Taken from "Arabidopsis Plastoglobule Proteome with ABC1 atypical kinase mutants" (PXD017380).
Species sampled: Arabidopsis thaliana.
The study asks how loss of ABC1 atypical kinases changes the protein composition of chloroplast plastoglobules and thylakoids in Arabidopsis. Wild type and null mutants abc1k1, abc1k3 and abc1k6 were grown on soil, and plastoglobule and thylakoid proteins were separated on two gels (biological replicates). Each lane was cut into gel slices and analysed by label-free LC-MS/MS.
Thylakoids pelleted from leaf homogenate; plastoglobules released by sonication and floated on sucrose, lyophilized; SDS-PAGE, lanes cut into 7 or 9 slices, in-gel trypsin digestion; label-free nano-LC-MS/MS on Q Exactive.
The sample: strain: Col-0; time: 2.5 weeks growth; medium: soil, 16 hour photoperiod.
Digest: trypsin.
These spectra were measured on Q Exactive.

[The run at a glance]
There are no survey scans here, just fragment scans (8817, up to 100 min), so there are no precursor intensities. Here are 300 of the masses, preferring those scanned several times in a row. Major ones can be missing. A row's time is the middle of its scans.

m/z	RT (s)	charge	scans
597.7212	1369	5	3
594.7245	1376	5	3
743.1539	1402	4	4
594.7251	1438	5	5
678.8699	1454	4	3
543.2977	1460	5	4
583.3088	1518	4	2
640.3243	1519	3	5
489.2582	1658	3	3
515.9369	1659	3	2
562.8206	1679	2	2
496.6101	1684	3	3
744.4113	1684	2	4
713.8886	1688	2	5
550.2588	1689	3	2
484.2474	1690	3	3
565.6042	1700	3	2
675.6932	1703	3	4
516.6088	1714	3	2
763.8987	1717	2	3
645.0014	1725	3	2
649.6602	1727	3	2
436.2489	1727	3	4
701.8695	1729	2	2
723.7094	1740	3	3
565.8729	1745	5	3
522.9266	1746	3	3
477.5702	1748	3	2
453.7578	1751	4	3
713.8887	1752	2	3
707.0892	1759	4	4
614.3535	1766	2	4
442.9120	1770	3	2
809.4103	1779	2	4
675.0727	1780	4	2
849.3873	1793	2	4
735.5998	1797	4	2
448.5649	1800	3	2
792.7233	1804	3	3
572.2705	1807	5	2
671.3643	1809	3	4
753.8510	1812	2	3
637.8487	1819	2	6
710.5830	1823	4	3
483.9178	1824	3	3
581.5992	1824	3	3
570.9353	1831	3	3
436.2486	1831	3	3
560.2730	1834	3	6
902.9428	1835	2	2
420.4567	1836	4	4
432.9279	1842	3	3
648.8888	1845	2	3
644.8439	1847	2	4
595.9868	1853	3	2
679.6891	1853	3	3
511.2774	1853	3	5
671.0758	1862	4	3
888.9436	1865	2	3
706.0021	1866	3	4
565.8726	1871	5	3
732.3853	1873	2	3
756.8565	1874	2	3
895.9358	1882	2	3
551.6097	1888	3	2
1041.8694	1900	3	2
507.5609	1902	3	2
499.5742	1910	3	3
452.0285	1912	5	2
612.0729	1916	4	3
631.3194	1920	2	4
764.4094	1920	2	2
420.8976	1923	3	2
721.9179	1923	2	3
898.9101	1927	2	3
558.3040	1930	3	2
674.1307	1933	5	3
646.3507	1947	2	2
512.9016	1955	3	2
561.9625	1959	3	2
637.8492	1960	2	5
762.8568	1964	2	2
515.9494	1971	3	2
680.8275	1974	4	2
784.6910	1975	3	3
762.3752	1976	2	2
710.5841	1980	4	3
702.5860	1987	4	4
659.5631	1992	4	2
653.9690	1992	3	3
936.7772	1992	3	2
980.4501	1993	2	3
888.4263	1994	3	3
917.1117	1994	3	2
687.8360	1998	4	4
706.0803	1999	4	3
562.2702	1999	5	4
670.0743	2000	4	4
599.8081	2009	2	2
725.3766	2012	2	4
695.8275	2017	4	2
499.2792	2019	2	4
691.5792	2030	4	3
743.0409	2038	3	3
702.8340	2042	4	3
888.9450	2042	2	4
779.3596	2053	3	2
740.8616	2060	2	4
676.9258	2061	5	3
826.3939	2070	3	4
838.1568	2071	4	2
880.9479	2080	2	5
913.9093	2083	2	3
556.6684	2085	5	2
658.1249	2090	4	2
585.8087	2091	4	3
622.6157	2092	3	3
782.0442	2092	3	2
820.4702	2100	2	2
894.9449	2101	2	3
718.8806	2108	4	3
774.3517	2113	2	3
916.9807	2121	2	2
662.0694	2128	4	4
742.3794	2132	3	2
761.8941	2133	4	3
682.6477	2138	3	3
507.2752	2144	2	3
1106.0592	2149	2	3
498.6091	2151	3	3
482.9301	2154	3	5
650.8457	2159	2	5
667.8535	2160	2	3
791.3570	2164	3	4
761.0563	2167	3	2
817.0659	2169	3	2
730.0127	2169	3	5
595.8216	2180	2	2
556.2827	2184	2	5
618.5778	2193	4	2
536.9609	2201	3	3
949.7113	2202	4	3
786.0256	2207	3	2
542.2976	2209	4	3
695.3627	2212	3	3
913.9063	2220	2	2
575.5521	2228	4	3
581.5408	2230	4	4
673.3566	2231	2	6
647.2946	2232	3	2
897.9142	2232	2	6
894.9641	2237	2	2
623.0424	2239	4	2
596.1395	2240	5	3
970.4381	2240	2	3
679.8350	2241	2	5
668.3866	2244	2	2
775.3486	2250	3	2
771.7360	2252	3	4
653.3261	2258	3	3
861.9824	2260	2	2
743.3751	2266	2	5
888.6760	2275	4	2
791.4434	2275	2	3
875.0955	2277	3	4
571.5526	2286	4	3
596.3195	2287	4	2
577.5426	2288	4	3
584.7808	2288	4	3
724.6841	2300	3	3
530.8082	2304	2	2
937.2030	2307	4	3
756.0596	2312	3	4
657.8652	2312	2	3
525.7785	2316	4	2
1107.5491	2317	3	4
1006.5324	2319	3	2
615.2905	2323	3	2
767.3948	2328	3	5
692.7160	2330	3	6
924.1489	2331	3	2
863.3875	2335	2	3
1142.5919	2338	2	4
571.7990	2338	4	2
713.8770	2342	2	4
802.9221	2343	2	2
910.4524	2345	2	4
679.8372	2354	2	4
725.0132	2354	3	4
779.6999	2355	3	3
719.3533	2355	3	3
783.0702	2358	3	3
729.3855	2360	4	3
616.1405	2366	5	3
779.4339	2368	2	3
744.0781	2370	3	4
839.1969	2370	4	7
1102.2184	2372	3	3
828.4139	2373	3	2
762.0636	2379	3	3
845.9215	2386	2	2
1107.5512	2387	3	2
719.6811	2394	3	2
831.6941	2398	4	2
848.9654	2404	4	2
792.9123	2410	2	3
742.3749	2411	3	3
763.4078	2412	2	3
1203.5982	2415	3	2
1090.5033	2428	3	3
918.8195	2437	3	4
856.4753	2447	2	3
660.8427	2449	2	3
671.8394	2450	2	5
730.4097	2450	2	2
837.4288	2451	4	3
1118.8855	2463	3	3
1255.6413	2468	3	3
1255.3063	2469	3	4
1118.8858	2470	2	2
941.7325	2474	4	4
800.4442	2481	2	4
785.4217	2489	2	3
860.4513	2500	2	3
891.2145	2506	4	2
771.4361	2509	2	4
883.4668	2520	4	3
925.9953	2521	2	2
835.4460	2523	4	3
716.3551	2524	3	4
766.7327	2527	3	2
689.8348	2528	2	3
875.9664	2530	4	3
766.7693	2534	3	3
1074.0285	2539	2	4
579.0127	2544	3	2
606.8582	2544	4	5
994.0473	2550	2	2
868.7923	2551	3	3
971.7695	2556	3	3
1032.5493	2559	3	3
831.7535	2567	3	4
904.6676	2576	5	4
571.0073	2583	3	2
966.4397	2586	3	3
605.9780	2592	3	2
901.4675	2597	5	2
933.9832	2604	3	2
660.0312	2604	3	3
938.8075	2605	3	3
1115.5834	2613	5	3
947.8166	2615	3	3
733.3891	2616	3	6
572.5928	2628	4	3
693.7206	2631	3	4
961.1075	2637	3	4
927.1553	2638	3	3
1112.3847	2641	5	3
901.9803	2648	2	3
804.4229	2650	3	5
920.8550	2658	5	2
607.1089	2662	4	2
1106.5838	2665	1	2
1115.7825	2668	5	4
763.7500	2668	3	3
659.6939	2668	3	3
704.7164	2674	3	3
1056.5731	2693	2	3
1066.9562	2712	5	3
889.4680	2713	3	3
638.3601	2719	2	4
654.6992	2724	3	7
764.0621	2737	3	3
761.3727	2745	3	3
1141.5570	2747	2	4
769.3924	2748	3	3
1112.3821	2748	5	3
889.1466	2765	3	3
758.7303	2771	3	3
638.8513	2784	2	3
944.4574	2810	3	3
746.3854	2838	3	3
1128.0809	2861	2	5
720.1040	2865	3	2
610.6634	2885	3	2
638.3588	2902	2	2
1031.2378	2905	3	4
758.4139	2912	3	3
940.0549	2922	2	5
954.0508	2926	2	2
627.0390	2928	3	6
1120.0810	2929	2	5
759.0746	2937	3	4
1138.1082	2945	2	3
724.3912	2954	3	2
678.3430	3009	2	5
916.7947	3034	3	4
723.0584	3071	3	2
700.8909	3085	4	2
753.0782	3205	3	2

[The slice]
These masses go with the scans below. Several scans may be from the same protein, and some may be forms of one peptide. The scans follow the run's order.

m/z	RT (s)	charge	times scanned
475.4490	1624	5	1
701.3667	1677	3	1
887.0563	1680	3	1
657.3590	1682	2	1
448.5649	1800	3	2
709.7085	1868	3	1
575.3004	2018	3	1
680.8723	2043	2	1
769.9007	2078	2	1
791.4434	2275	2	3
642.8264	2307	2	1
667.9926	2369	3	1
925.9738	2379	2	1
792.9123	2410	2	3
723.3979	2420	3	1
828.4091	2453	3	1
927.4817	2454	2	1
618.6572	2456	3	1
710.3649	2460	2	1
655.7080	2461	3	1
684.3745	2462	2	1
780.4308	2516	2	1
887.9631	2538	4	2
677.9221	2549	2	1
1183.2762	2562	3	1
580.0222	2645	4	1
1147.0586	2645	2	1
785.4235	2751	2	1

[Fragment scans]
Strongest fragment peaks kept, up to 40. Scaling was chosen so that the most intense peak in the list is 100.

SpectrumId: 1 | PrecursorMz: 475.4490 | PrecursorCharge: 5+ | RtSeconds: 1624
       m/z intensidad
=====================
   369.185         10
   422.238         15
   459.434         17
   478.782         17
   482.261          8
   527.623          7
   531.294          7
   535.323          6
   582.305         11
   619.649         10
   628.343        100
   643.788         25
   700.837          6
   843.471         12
Best candidate: EKEIEM[Oxidation]QREDLLSKPENIR - 90%
Source protein: Polyprotein of EF-Ts, chloroplastic (PETs, Q9SZD6)
Marked peaks: y(5) 628.343; b(10)-H2O²⁺ 643.788; y(8)²⁺ 478.782; y(7)²⁺ 422.238; y(7) 843.471; y(14)³⁺ 582.305; b(4)-H2O 482.261; y(4) 531.294; y(9)²⁺ 535.323

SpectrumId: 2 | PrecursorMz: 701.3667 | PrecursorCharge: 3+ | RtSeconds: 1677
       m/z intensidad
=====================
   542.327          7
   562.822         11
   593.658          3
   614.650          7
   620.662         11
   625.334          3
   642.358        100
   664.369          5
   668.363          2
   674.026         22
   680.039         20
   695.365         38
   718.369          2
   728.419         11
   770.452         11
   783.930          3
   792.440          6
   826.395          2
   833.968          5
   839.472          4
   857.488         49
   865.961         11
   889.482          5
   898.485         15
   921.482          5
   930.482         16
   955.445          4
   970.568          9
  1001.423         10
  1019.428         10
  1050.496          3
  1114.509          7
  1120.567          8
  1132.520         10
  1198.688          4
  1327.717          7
Best candidate: EIEM[Oxidation]QKEDLLSKPEQIR - 99%
Source protein: Polyprotein of EF-Ts, chloroplastic (PETs, Q9SZD6)
Marked peaks: y(5) 642.358; y(7) 857.488; p-H2O³⁺ 695.365; y(15)²⁺ 930.482; y(15)-CH4SO²⁺ 898.485; y(6) 770.452; y(14)²⁺ 865.961; y(12)²⁺ 728.419; b(9) 1132.520; b(8)-H2O 1001.423; b(8) 1019.428; y(8) 970.568; b(9)-H2O 1114.509; y(9)²⁺ 542.327; y(11) 1327.717; y(13)²⁺ 792.440; y(11)²⁺ 664.369; y(15)-H2O²⁺ 921.482; y(10) 1198.688; y(7)-H2O 839.472; y(13)-NH3²⁺ 783.930; y(5)-NH3 625.334

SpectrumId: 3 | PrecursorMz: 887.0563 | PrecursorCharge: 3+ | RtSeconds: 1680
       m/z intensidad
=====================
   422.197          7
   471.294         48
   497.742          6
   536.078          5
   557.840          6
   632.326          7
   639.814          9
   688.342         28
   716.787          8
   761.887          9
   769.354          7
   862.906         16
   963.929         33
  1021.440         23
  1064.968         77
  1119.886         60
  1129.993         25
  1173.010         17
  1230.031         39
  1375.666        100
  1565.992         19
Best candidate: SINSESDSDSDFPHENQQGNPGLGK - 90%
Source protein: Maltose excess protein 1, chloroplastic (MEX1, Q9LF50)
Marked peaks: y(13) 1375.666; y(20)²⁺ 1064.968; y(5) 471.294; y(23)²⁺ 1230.031; y(18)²⁺ 963.929; y(13)²⁺ 688.342; y(19)²⁺ 1021.440; y(22)²⁺ 1173.010; y(16)²⁺ 862.906; y(12)²⁺ 639.814; y(14)²⁺ 761.887

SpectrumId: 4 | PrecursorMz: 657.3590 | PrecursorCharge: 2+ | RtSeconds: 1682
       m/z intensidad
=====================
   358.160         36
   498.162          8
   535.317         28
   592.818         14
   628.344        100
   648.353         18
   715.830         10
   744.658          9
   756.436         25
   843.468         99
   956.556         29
Relative to scan 1, the neutral mass is about 1059.51 Da lighter. Shared peaks include that scan's y(5), y(7) and y(9)²⁺.
Best candidate: EDLLSKPENIR - 99%
Source protein: Polyprotein of EF-Ts, chloroplastic (PETs, Q9SZD6)
Marked peaks: y(5) 628.344; y(7) 843.468; b(3) 358.160; y(8) 956.556; y(9)²⁺ 535.317; y(6) 756.436; p-H2O²⁺ 648.353

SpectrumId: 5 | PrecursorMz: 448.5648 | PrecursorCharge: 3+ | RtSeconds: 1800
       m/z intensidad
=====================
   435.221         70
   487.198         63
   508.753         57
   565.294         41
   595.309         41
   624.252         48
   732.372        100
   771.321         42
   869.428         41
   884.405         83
Best candidate: DVIFHHSFDVK - 99%
Source protein: 4-alpha-glucanotransferase DPE2 (DPE2, Q8RXD9)
Marked peaks: y(6) 732.372; y(7)²⁺ 435.221; int HSFD 487.198; y(8)²⁺ 508.753; y(9)²⁺ 565.294; y(5) 595.309; y(7) 869.428

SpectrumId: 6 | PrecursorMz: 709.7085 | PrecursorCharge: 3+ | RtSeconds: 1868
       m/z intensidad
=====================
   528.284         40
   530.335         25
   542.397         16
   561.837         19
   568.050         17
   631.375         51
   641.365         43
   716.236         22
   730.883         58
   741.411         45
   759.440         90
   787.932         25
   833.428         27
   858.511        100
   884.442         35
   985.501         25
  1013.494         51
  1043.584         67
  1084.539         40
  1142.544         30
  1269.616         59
Best candidate: KGENVLNEEAGQVQTGNVLK - 90%
Source protein: Peptidyl-prolyl cis-trans isomerase FKBP53 (FKBP53, Q93ZG9)
Marked peaks: y(8) 858.511; y(7) 759.440; y(10) 1043.584; b(12) 1269.616; y(6) 631.375; b(9) 1013.494; y(7)-H2O 741.411; b(6) 641.365; b(10) 1084.539; b(5) 528.284; b(8) 884.442; a(9) 985.501; y(5) 530.335

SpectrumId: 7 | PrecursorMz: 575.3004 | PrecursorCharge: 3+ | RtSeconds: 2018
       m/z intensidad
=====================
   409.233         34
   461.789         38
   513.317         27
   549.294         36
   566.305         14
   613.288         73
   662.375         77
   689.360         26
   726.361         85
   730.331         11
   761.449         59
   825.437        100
Best candidate: SADLGVENIVIGM[Oxidation]PHR - 90%
Source protein: 2-oxoglutarate dehydrogenase, mitochondrial (AT9943_LOCUS23167, A0A7G2FPY4)
Marked peaks: y(7) 825.437; y(6) 726.361; y(6)-CH4SO 662.375; y(5) 613.288; y(3) 409.233

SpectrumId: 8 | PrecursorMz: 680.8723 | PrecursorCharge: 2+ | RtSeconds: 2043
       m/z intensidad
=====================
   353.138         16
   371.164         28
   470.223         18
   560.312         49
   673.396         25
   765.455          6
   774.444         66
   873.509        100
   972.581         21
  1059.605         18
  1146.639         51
Best candidate: DVSSVVTIGQEVK - 99%
Source protein: Polyprotein of EF-Ts, chloroplastic (PETs, Q9SZD6)
Marked peaks: y(8) 873.509; y(7) 774.444; y(11) 1146.639; y(5) 560.312; b(4)-H2O 371.164; y(6) 673.396; y(9) 972.581; b(5)-H2O 470.223; y(10) 1059.605

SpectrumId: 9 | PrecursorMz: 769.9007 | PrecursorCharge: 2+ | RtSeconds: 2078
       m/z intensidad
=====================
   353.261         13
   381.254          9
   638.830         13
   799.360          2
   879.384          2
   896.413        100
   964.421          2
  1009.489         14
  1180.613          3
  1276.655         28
Best candidate: YVPGLIPSTYGSER - 90%
Source protein: AT3G11560 protein (At3g11560, Q8H0W4)
Marked peaks: y(8) 896.413; y(12) 1276.655; y(9) 1009.489; y(12)²⁺ 638.830; y(8)-NH3 879.384; y(7) 799.360

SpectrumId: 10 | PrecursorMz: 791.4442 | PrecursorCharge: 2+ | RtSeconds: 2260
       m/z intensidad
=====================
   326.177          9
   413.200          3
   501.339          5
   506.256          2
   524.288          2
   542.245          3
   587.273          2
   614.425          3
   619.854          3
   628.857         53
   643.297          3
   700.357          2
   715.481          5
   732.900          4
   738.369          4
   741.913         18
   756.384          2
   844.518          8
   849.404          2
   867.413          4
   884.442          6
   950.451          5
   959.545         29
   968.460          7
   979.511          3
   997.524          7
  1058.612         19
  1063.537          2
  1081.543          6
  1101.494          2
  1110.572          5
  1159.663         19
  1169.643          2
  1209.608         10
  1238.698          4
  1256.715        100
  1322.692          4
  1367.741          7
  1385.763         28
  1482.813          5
Best candidate: VPEPTVDETIQILK - 99%
Source protein: Chaperone protein ClpC1, chloroplastic (CLPC1, Q9FI56)
Marked peaks: y(11) 1256.715; y(11)²⁺ 628.857; y(8) 959.545; y(12) 1385.763; y(9) 1058.612; y(10) 1159.663; y(13)²⁺ 741.913; b(11) 1209.608; y(7) 844.518; y(12)-H2O 1367.741; b(9) 968.460; b(10) 1081.543; y(4) 501.339; b(9)-H2O 950.451; y(13) 1482.813; y(6) 715.481; y(11)-H2O 1238.698; y(13)-H2O²⁺ 732.900; b(7) 738.369; b(8) 867.413; b(12) 1322.692; y(5) 614.425; y(11)-H2O²⁺ 619.854; int PTVDE 542.245; int PTVDET 643.297; b(10)-H2O 1063.537; b(8)-H2O 849.404

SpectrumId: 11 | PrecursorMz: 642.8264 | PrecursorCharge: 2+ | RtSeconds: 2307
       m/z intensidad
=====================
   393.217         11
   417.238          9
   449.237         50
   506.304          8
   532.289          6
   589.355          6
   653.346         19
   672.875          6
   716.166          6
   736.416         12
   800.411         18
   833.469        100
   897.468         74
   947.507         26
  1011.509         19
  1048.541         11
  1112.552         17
Best candidate: TATNPFM[Oxidation]LAFR - 99%
Source protein: Polyprotein of EF-Ts, chloroplastic (PETs, Q9SZD6)
Marked peaks: y(7)-CH4SO 833.469; y(7) 897.468; y(7)²⁺ 449.237; y(8)-CH4SO 947.507; y(5) 653.346; y(8) 1011.509; y(6) 800.411; y(9) 1112.552; y(6)-CH4SO 736.416; y(3) 393.217; y(7)-CH4SO²⁺ 417.238; y(4) 506.304

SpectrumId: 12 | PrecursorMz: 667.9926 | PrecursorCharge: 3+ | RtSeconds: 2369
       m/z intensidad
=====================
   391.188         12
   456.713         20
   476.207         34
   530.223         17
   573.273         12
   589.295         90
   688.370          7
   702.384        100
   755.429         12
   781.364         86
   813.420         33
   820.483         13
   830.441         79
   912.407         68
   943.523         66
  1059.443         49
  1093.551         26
Best candidate: AHPDVFNMM[Oxidation]LQILEDGR - 90%
Source protein: Chaperone protein ClpC1, chloroplastic (CLPC1, Q9FI56) (or a close relative)
Marked peaks: y(6) 702.384; y(5) 589.295; b(7) 781.364; y(7) 830.441; b(8) 912.407; y(8) 943.523; b(9) 1059.443; y(4) 476.207; y(7)-NH3 813.420; b(8)²⁺ 456.713; b(9)²⁺ 530.223; int PDVFN 573.273; b(7)²⁺ 391.188

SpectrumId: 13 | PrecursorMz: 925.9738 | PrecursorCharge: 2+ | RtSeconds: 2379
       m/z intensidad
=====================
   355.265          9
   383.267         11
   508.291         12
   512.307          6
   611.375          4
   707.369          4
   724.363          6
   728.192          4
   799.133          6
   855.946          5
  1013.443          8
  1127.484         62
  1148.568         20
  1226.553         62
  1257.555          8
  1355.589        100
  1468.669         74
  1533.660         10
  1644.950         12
Best candidate: IGVLLEVNC[Carbamidomethyl]ETDFVSR - 90%
Source protein: Polyprotein of EF-Ts, chloroplastic (PETs, Q9SZD6)
Marked peaks: y(11) 1355.589; y(12) 1468.669; y(10) 1226.553; y(9) 1127.484; y(4) 508.291; b(4) 383.267; y(8) 1013.443; y(6) 724.363

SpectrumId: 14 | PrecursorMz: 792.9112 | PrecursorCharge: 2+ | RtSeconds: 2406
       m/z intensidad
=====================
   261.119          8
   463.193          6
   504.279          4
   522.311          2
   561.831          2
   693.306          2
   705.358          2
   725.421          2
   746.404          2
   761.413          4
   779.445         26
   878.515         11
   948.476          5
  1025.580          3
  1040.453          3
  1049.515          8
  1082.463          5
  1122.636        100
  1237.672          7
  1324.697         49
Best candidate: IM[Oxidation]SDPFVGSLTFVR - 99%
Source protein: Elongation factor G, chloroplastic (CPEFG, Q9SI75)
Marked peaks: y(10) 1122.636; y(12) 1324.697; y(7) 779.445; y(8) 878.515; y(11) 1237.672; b(4) 463.193; y(9) 1025.580; y(4) 522.311

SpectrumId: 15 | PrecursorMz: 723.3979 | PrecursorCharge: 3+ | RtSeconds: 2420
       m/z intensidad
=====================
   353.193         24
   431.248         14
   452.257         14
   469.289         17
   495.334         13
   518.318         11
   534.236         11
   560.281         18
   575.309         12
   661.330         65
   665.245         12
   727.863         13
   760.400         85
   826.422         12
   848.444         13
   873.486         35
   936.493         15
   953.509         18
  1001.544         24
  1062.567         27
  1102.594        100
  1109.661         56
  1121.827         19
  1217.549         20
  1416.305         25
Best candidate: QLQVIDQQITQLVTEQQR - 90%
Source protein: Structural maintenance of chromosomes protein 3 (SMC3, Q56YN8)
Marked peaks: y(9) 1102.594; y(6) 760.400; y(5) 661.330; y(7) 873.486; y(8) 1001.544; y(4) 560.281; b(8) 953.509; b(8)-NH3 936.493; b(4)-NH3 452.257

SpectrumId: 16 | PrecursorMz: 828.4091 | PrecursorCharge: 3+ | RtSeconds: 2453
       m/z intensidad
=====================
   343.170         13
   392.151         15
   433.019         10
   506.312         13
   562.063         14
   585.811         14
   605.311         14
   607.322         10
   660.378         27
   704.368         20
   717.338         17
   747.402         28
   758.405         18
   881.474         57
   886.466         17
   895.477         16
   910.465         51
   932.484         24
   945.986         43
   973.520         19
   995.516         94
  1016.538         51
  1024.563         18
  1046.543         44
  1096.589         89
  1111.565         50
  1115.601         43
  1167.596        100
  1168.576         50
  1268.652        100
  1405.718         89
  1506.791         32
Best candidate: FDETTTQGVVHTATNPFMLAFR - 90%
Source protein: Polyprotein of EF-Ts, chloroplastic (PETs, Q9SZD6)
Marked peaks: y(10) 1167.596; y(11) 1268.652; y(8) 995.516; y(12) 1405.718; y(7) 881.474; y(21)²⁺ 1168.576; y(19)²⁺ 1046.543; b(3) 392.151; y(4) 506.312

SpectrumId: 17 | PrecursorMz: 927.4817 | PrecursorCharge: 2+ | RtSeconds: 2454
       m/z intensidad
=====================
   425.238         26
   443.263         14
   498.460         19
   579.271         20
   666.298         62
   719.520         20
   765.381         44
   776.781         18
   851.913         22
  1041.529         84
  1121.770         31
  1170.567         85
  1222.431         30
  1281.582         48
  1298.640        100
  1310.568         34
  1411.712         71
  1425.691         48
Best candidate: LESLLQELYVSNSSSGK - 90%
Source protein: AT3G11560 protein (At3g11560, Q8H0W4)
Marked peaks: y(12) 1298.640; y(11) 1170.567; y(10) 1041.529; y(13) 1411.712; y(7) 666.298; y(12)-NH3 1281.582; y(8) 765.381; b(4)-H2O 425.238; y(6) 579.271

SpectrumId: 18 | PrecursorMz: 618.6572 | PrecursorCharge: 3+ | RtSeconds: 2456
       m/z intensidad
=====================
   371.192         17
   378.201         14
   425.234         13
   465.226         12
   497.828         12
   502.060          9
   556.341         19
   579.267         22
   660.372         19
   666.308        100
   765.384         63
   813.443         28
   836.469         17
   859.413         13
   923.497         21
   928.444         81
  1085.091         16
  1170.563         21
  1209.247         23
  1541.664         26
Same neutral mass as scan 17, in a different charge state and at about the same time. Shared peaks include scan 17's y(6), y(7), y(8) and y(11).
Best candidate: LESLLQELYVSNSSSGK - 99%
Source protein: AT3G11560 protein (At3g11560, Q8H0W4)
Marked peaks: y(7) 666.308; y(9) 928.444; y(8) 765.384; b(7) 813.443; y(6) 579.267; y(11) 1170.563; b(5) 556.341; int LQE 371.192; y(4) 378.201; b(4)-H2O 425.234; y(5) 465.226

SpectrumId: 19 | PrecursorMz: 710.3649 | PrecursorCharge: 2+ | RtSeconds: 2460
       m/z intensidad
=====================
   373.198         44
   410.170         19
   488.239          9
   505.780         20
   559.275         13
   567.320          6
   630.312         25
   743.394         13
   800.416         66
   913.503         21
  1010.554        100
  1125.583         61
Best candidate: FFDPLGLAADPEK - 99%
Source protein: Chlorophyll a-b binding protein CP29.1, chloroplastic (LHCB4.1, Q07473)
Marked peaks: y(10) 1010.554; y(8) 800.416; y(11) 1125.583; y(6) 630.312; y(9) 913.503; y(10)²⁺ 505.780; b(3) 410.170; y(7) 743.394; y(5) 559.275; y(4) 488.239

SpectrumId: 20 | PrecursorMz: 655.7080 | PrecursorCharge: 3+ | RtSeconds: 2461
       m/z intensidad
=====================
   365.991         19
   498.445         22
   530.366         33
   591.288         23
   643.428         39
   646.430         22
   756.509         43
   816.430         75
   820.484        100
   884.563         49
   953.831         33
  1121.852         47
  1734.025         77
Best candidate: VPEPTVDETIQILK[Carbamidomethyl]GLR - 35%
Source protein: Chaperone protein ClpC1, chloroplastic (CLPC1, Q9FI56), if the peptide is right
Marked peaks: y(14)²⁺ 820.484; y(7) 884.563; y(6) 756.509; y(5) 643.428

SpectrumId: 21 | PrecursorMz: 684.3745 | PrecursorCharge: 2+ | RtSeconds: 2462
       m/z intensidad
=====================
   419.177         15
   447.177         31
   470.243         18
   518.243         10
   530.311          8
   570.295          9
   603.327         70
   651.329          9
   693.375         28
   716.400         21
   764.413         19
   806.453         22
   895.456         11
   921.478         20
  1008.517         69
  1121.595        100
Best candidate: FVLSDIYQNLR - 99%
Source protein: Structural maintenance of chromosomes protein 3 (SMC3, Q56YN8)
Marked peaks: y(9) 1121.595; y(8) 1008.517; y(5) 693.375; y(6) 806.453; y(7) 921.478; y(4) 530.311

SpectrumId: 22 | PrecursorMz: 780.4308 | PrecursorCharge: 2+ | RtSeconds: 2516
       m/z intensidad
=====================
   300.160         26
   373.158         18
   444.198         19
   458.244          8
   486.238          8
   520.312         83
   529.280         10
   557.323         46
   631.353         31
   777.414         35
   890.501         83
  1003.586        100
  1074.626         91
Best candidate: LGEWALLEQPYIK - 99%
Source protein: Polyprotein of EF-Ts, chloroplastic (PETs, Q9SZD6)
Marked peaks: y(8) 1003.586; y(9) 1074.626; y(7) 890.501; y(4) 520.312; y(6) 777.414; y(5)-NH3 631.353; b(3) 300.160; a(4) 458.244; b(4) 486.238

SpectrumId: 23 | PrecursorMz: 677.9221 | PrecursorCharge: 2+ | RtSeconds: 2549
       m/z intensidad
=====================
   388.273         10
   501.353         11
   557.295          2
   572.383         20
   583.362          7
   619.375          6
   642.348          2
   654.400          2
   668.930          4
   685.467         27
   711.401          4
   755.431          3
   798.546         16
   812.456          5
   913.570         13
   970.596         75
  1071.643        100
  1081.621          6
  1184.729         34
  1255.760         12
Best candidate: VALTGDIIALAGLK - 99%
Source protein: Elongation factor G, chloroplastic (CPEFG, Q9SI75)
Marked peaks: y(11) 1071.643; y(10) 970.596; y(12) 1184.729; y(7) 685.467; y(6) 572.383; y(8) 798.546; y(9) 913.570; y(13) 1255.760; y(13)-H2O²⁺ 619.375; b(6) 557.295

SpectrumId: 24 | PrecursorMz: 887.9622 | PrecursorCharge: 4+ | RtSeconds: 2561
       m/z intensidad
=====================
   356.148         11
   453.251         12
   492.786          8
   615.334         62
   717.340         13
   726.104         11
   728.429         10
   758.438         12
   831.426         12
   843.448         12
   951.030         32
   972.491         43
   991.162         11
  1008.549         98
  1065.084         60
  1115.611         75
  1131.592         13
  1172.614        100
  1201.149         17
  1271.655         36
Best candidate: FKELVDDLAM[Oxidation]QAVANPQVQYVSIEDIPEEIK picked at isotope +1 - 55%
Source protein: Polyprotein of EF-Ts, chloroplastic (PETs, Q9SZD6), if the peptide is right
Marked peaks: y(10) 1172.614; y(5) 615.334; y(8) 972.491; y(11) 1271.655; y(7) 843.448; b(15)²⁺ 831.426; int PEE 356.148; y(6) 728.429

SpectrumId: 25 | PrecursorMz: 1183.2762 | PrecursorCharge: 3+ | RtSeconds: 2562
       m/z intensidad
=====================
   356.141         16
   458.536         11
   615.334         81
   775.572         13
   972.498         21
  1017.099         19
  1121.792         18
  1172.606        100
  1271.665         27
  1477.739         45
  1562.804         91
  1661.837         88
Best candidate: FKELVDDLAM[Oxidation]QAVANPQVQYVSIEDIPEEIK - 60%
Source protein: Polyprotein of EF-Ts, chloroplastic (PETs, Q9SZD6), if the peptide is right
Marked peaks: y(10) 1172.606; y(13) 1562.804; b(15) 1661.837; y(5) 615.334; y(11) 1271.665; y(8) 972.498

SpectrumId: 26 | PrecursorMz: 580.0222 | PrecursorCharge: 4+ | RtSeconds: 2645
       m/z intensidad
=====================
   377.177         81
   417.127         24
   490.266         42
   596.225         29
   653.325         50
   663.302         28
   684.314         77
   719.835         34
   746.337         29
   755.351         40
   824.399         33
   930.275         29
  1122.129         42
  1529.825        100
Best candidate: unassigned

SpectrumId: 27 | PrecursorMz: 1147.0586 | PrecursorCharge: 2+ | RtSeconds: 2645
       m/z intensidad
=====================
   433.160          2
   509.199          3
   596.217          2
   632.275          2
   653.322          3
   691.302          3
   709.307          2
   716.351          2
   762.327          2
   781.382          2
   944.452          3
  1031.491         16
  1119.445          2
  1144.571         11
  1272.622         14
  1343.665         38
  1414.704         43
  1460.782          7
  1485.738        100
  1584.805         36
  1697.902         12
Best candidate: YTDESLVAAAQLSYQYISDR - 99%
Source protein: Chaperone protein ClpC1, chloroplastic (CLPC1, Q9FI56)
Marked peaks: y(13) 1485.738; y(12) 1414.704; y(11) 1343.665; y(14) 1584.805; y(8) 1031.491; y(10) 1272.622; y(15) 1697.902; y(9) 1144.571; y(7) 944.452; b(6)-H2O 691.302; y(5) 653.322; y(6) 781.382; int TDES 433.160; b(5) 596.217; b(6) 709.307

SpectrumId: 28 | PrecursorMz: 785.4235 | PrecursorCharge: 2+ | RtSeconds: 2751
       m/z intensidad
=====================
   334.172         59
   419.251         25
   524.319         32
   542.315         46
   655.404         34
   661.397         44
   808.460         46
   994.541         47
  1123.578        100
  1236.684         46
Best candidate: YGLIEWFSQTVVK - 90%
Source protein: Dicarboxylate transporter 1, chloroplastic (DIT1, Q9LXV3)
Marked peaks: y(9) 1123.578; b(3) 334.172; y(8) 994.541; y(10) 1236.684; y(7) 808.460; y(6) 661.397

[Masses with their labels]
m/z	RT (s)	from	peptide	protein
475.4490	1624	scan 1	EKEIEM[Oxidation]QREDLLSKPENIR	PETs
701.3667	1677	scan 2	EIEM[Oxidation]QKEDLLSKPEQIR	PETs
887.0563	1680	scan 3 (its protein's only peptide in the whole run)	SINSESDSDSDFPHENQQGNPGLGK	MEX1 (rests on one peptide)
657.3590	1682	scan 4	EDLLSKPENIR	PETs
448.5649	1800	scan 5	DVIFHHSFDVK	DPE2
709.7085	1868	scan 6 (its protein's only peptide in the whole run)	KGENVLNEEAGQVQTGNVLK	FKBP53 (rests on one peptide)
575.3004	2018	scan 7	SADLGVENIVIGM[Oxidation]PHR	2-oxoglutarate dehydrogenase, mitochondrial (A0A7G2FPY4)
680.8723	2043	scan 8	DVSSVVTIGQEVK	PETs
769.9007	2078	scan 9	YVPGLIPSTYGSER	AT3G11560 protein (Q8H0W4)
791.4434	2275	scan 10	VPEPTVDETIQILK	CLPC1
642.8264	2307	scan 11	TATNPFM[Oxidation]LAFR	PETs
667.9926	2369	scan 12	AHPDVFNMM[Oxidation]LQILEDGR	CLPC1 (or a close relative)
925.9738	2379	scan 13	IGVLLEVNC[Carbamidomethyl]ETDFVSR	PETs
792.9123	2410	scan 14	IM[Oxidation]SDPFVGSLTFVR	CPEFG
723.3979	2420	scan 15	QLQVIDQQITQLVTEQQR	SMC3
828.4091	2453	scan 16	FDETTTQGVVHTATNPFMLAFR	PETs
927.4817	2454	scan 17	LESLLQELYVSNSSSGK	AT3G11560 protein (Q8H0W4)
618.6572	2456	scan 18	LESLLQELYVSNSSSGK	AT3G11560 protein (Q8H0W4)
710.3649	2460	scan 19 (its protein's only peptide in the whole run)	FFDPLGLAADPEK	LHCB4.1 (rests on one peptide)
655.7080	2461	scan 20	VPEPTVDETIQILK[Carbamidomethyl]GLR (only a guess)	CLPC1, if the peptide is right
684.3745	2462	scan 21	FVLSDIYQNLR	SMC3
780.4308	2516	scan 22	LGEWALLEQPYIK	PETs
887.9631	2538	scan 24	FKELVDDLAM[Oxidation]QAVANPQVQYVSIEDIPEEIK picked at isotope +1 (uncertain)	PETs, if the peptide is right
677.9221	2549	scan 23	VALTGDIIALAGLK	CPEFG
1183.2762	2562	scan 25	FKELVDDLAM[Oxidation]QAVANPQVQYVSIEDIPEEIK (uncertain)	PETs, if the peptide is right
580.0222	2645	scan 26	not assigned	-
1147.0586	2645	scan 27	YTDESLVAAAQLSYQYISDR	CLPC1
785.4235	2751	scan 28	YGLIEWFSQTVVK	DIT1

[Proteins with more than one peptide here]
- Scans 1, 2, 4, 8, 11, 13, 16 and 22: 8 peptides of Polyprotein of EF-Ts, chloroplastic (PETs, Q9SZD6). These scans cover residues 175-187, 325-346, 586-601, 640-656, 876-894 and 906-918 of its 953 residues. Scans 24 and 25 may belong here too.
- Scans 9, 17 and 18: 2 peptides of AT3G11560 protein (At3g11560, Q8H0W4). These scans cover residues 557-573 and 830-843 of its 872 residues.
- Scans 10, 12 and 27: 3 peptides of Chaperone protein ClpC1, chloroplastic (CLPC1, Q9FI56). These scans cover residues 433-446, 460-479 and 722-738 of its 929 residues. 1 of the peptides could also come from a close relative. Scan 20 may belong here too.
- Scans 14 and 23: 2 peptides of Elongation factor G, chloroplastic (CPEFG, Q9SI75). These scans cover residues 403-416 and 455-468 of its 783 residues.
- Scans 15 and 21: 2 peptides of Structural maintenance of chromosomes protein 3 (SMC3, Q56YN8). These scans cover residues 47-57 and 693-710 of its 1204 residues.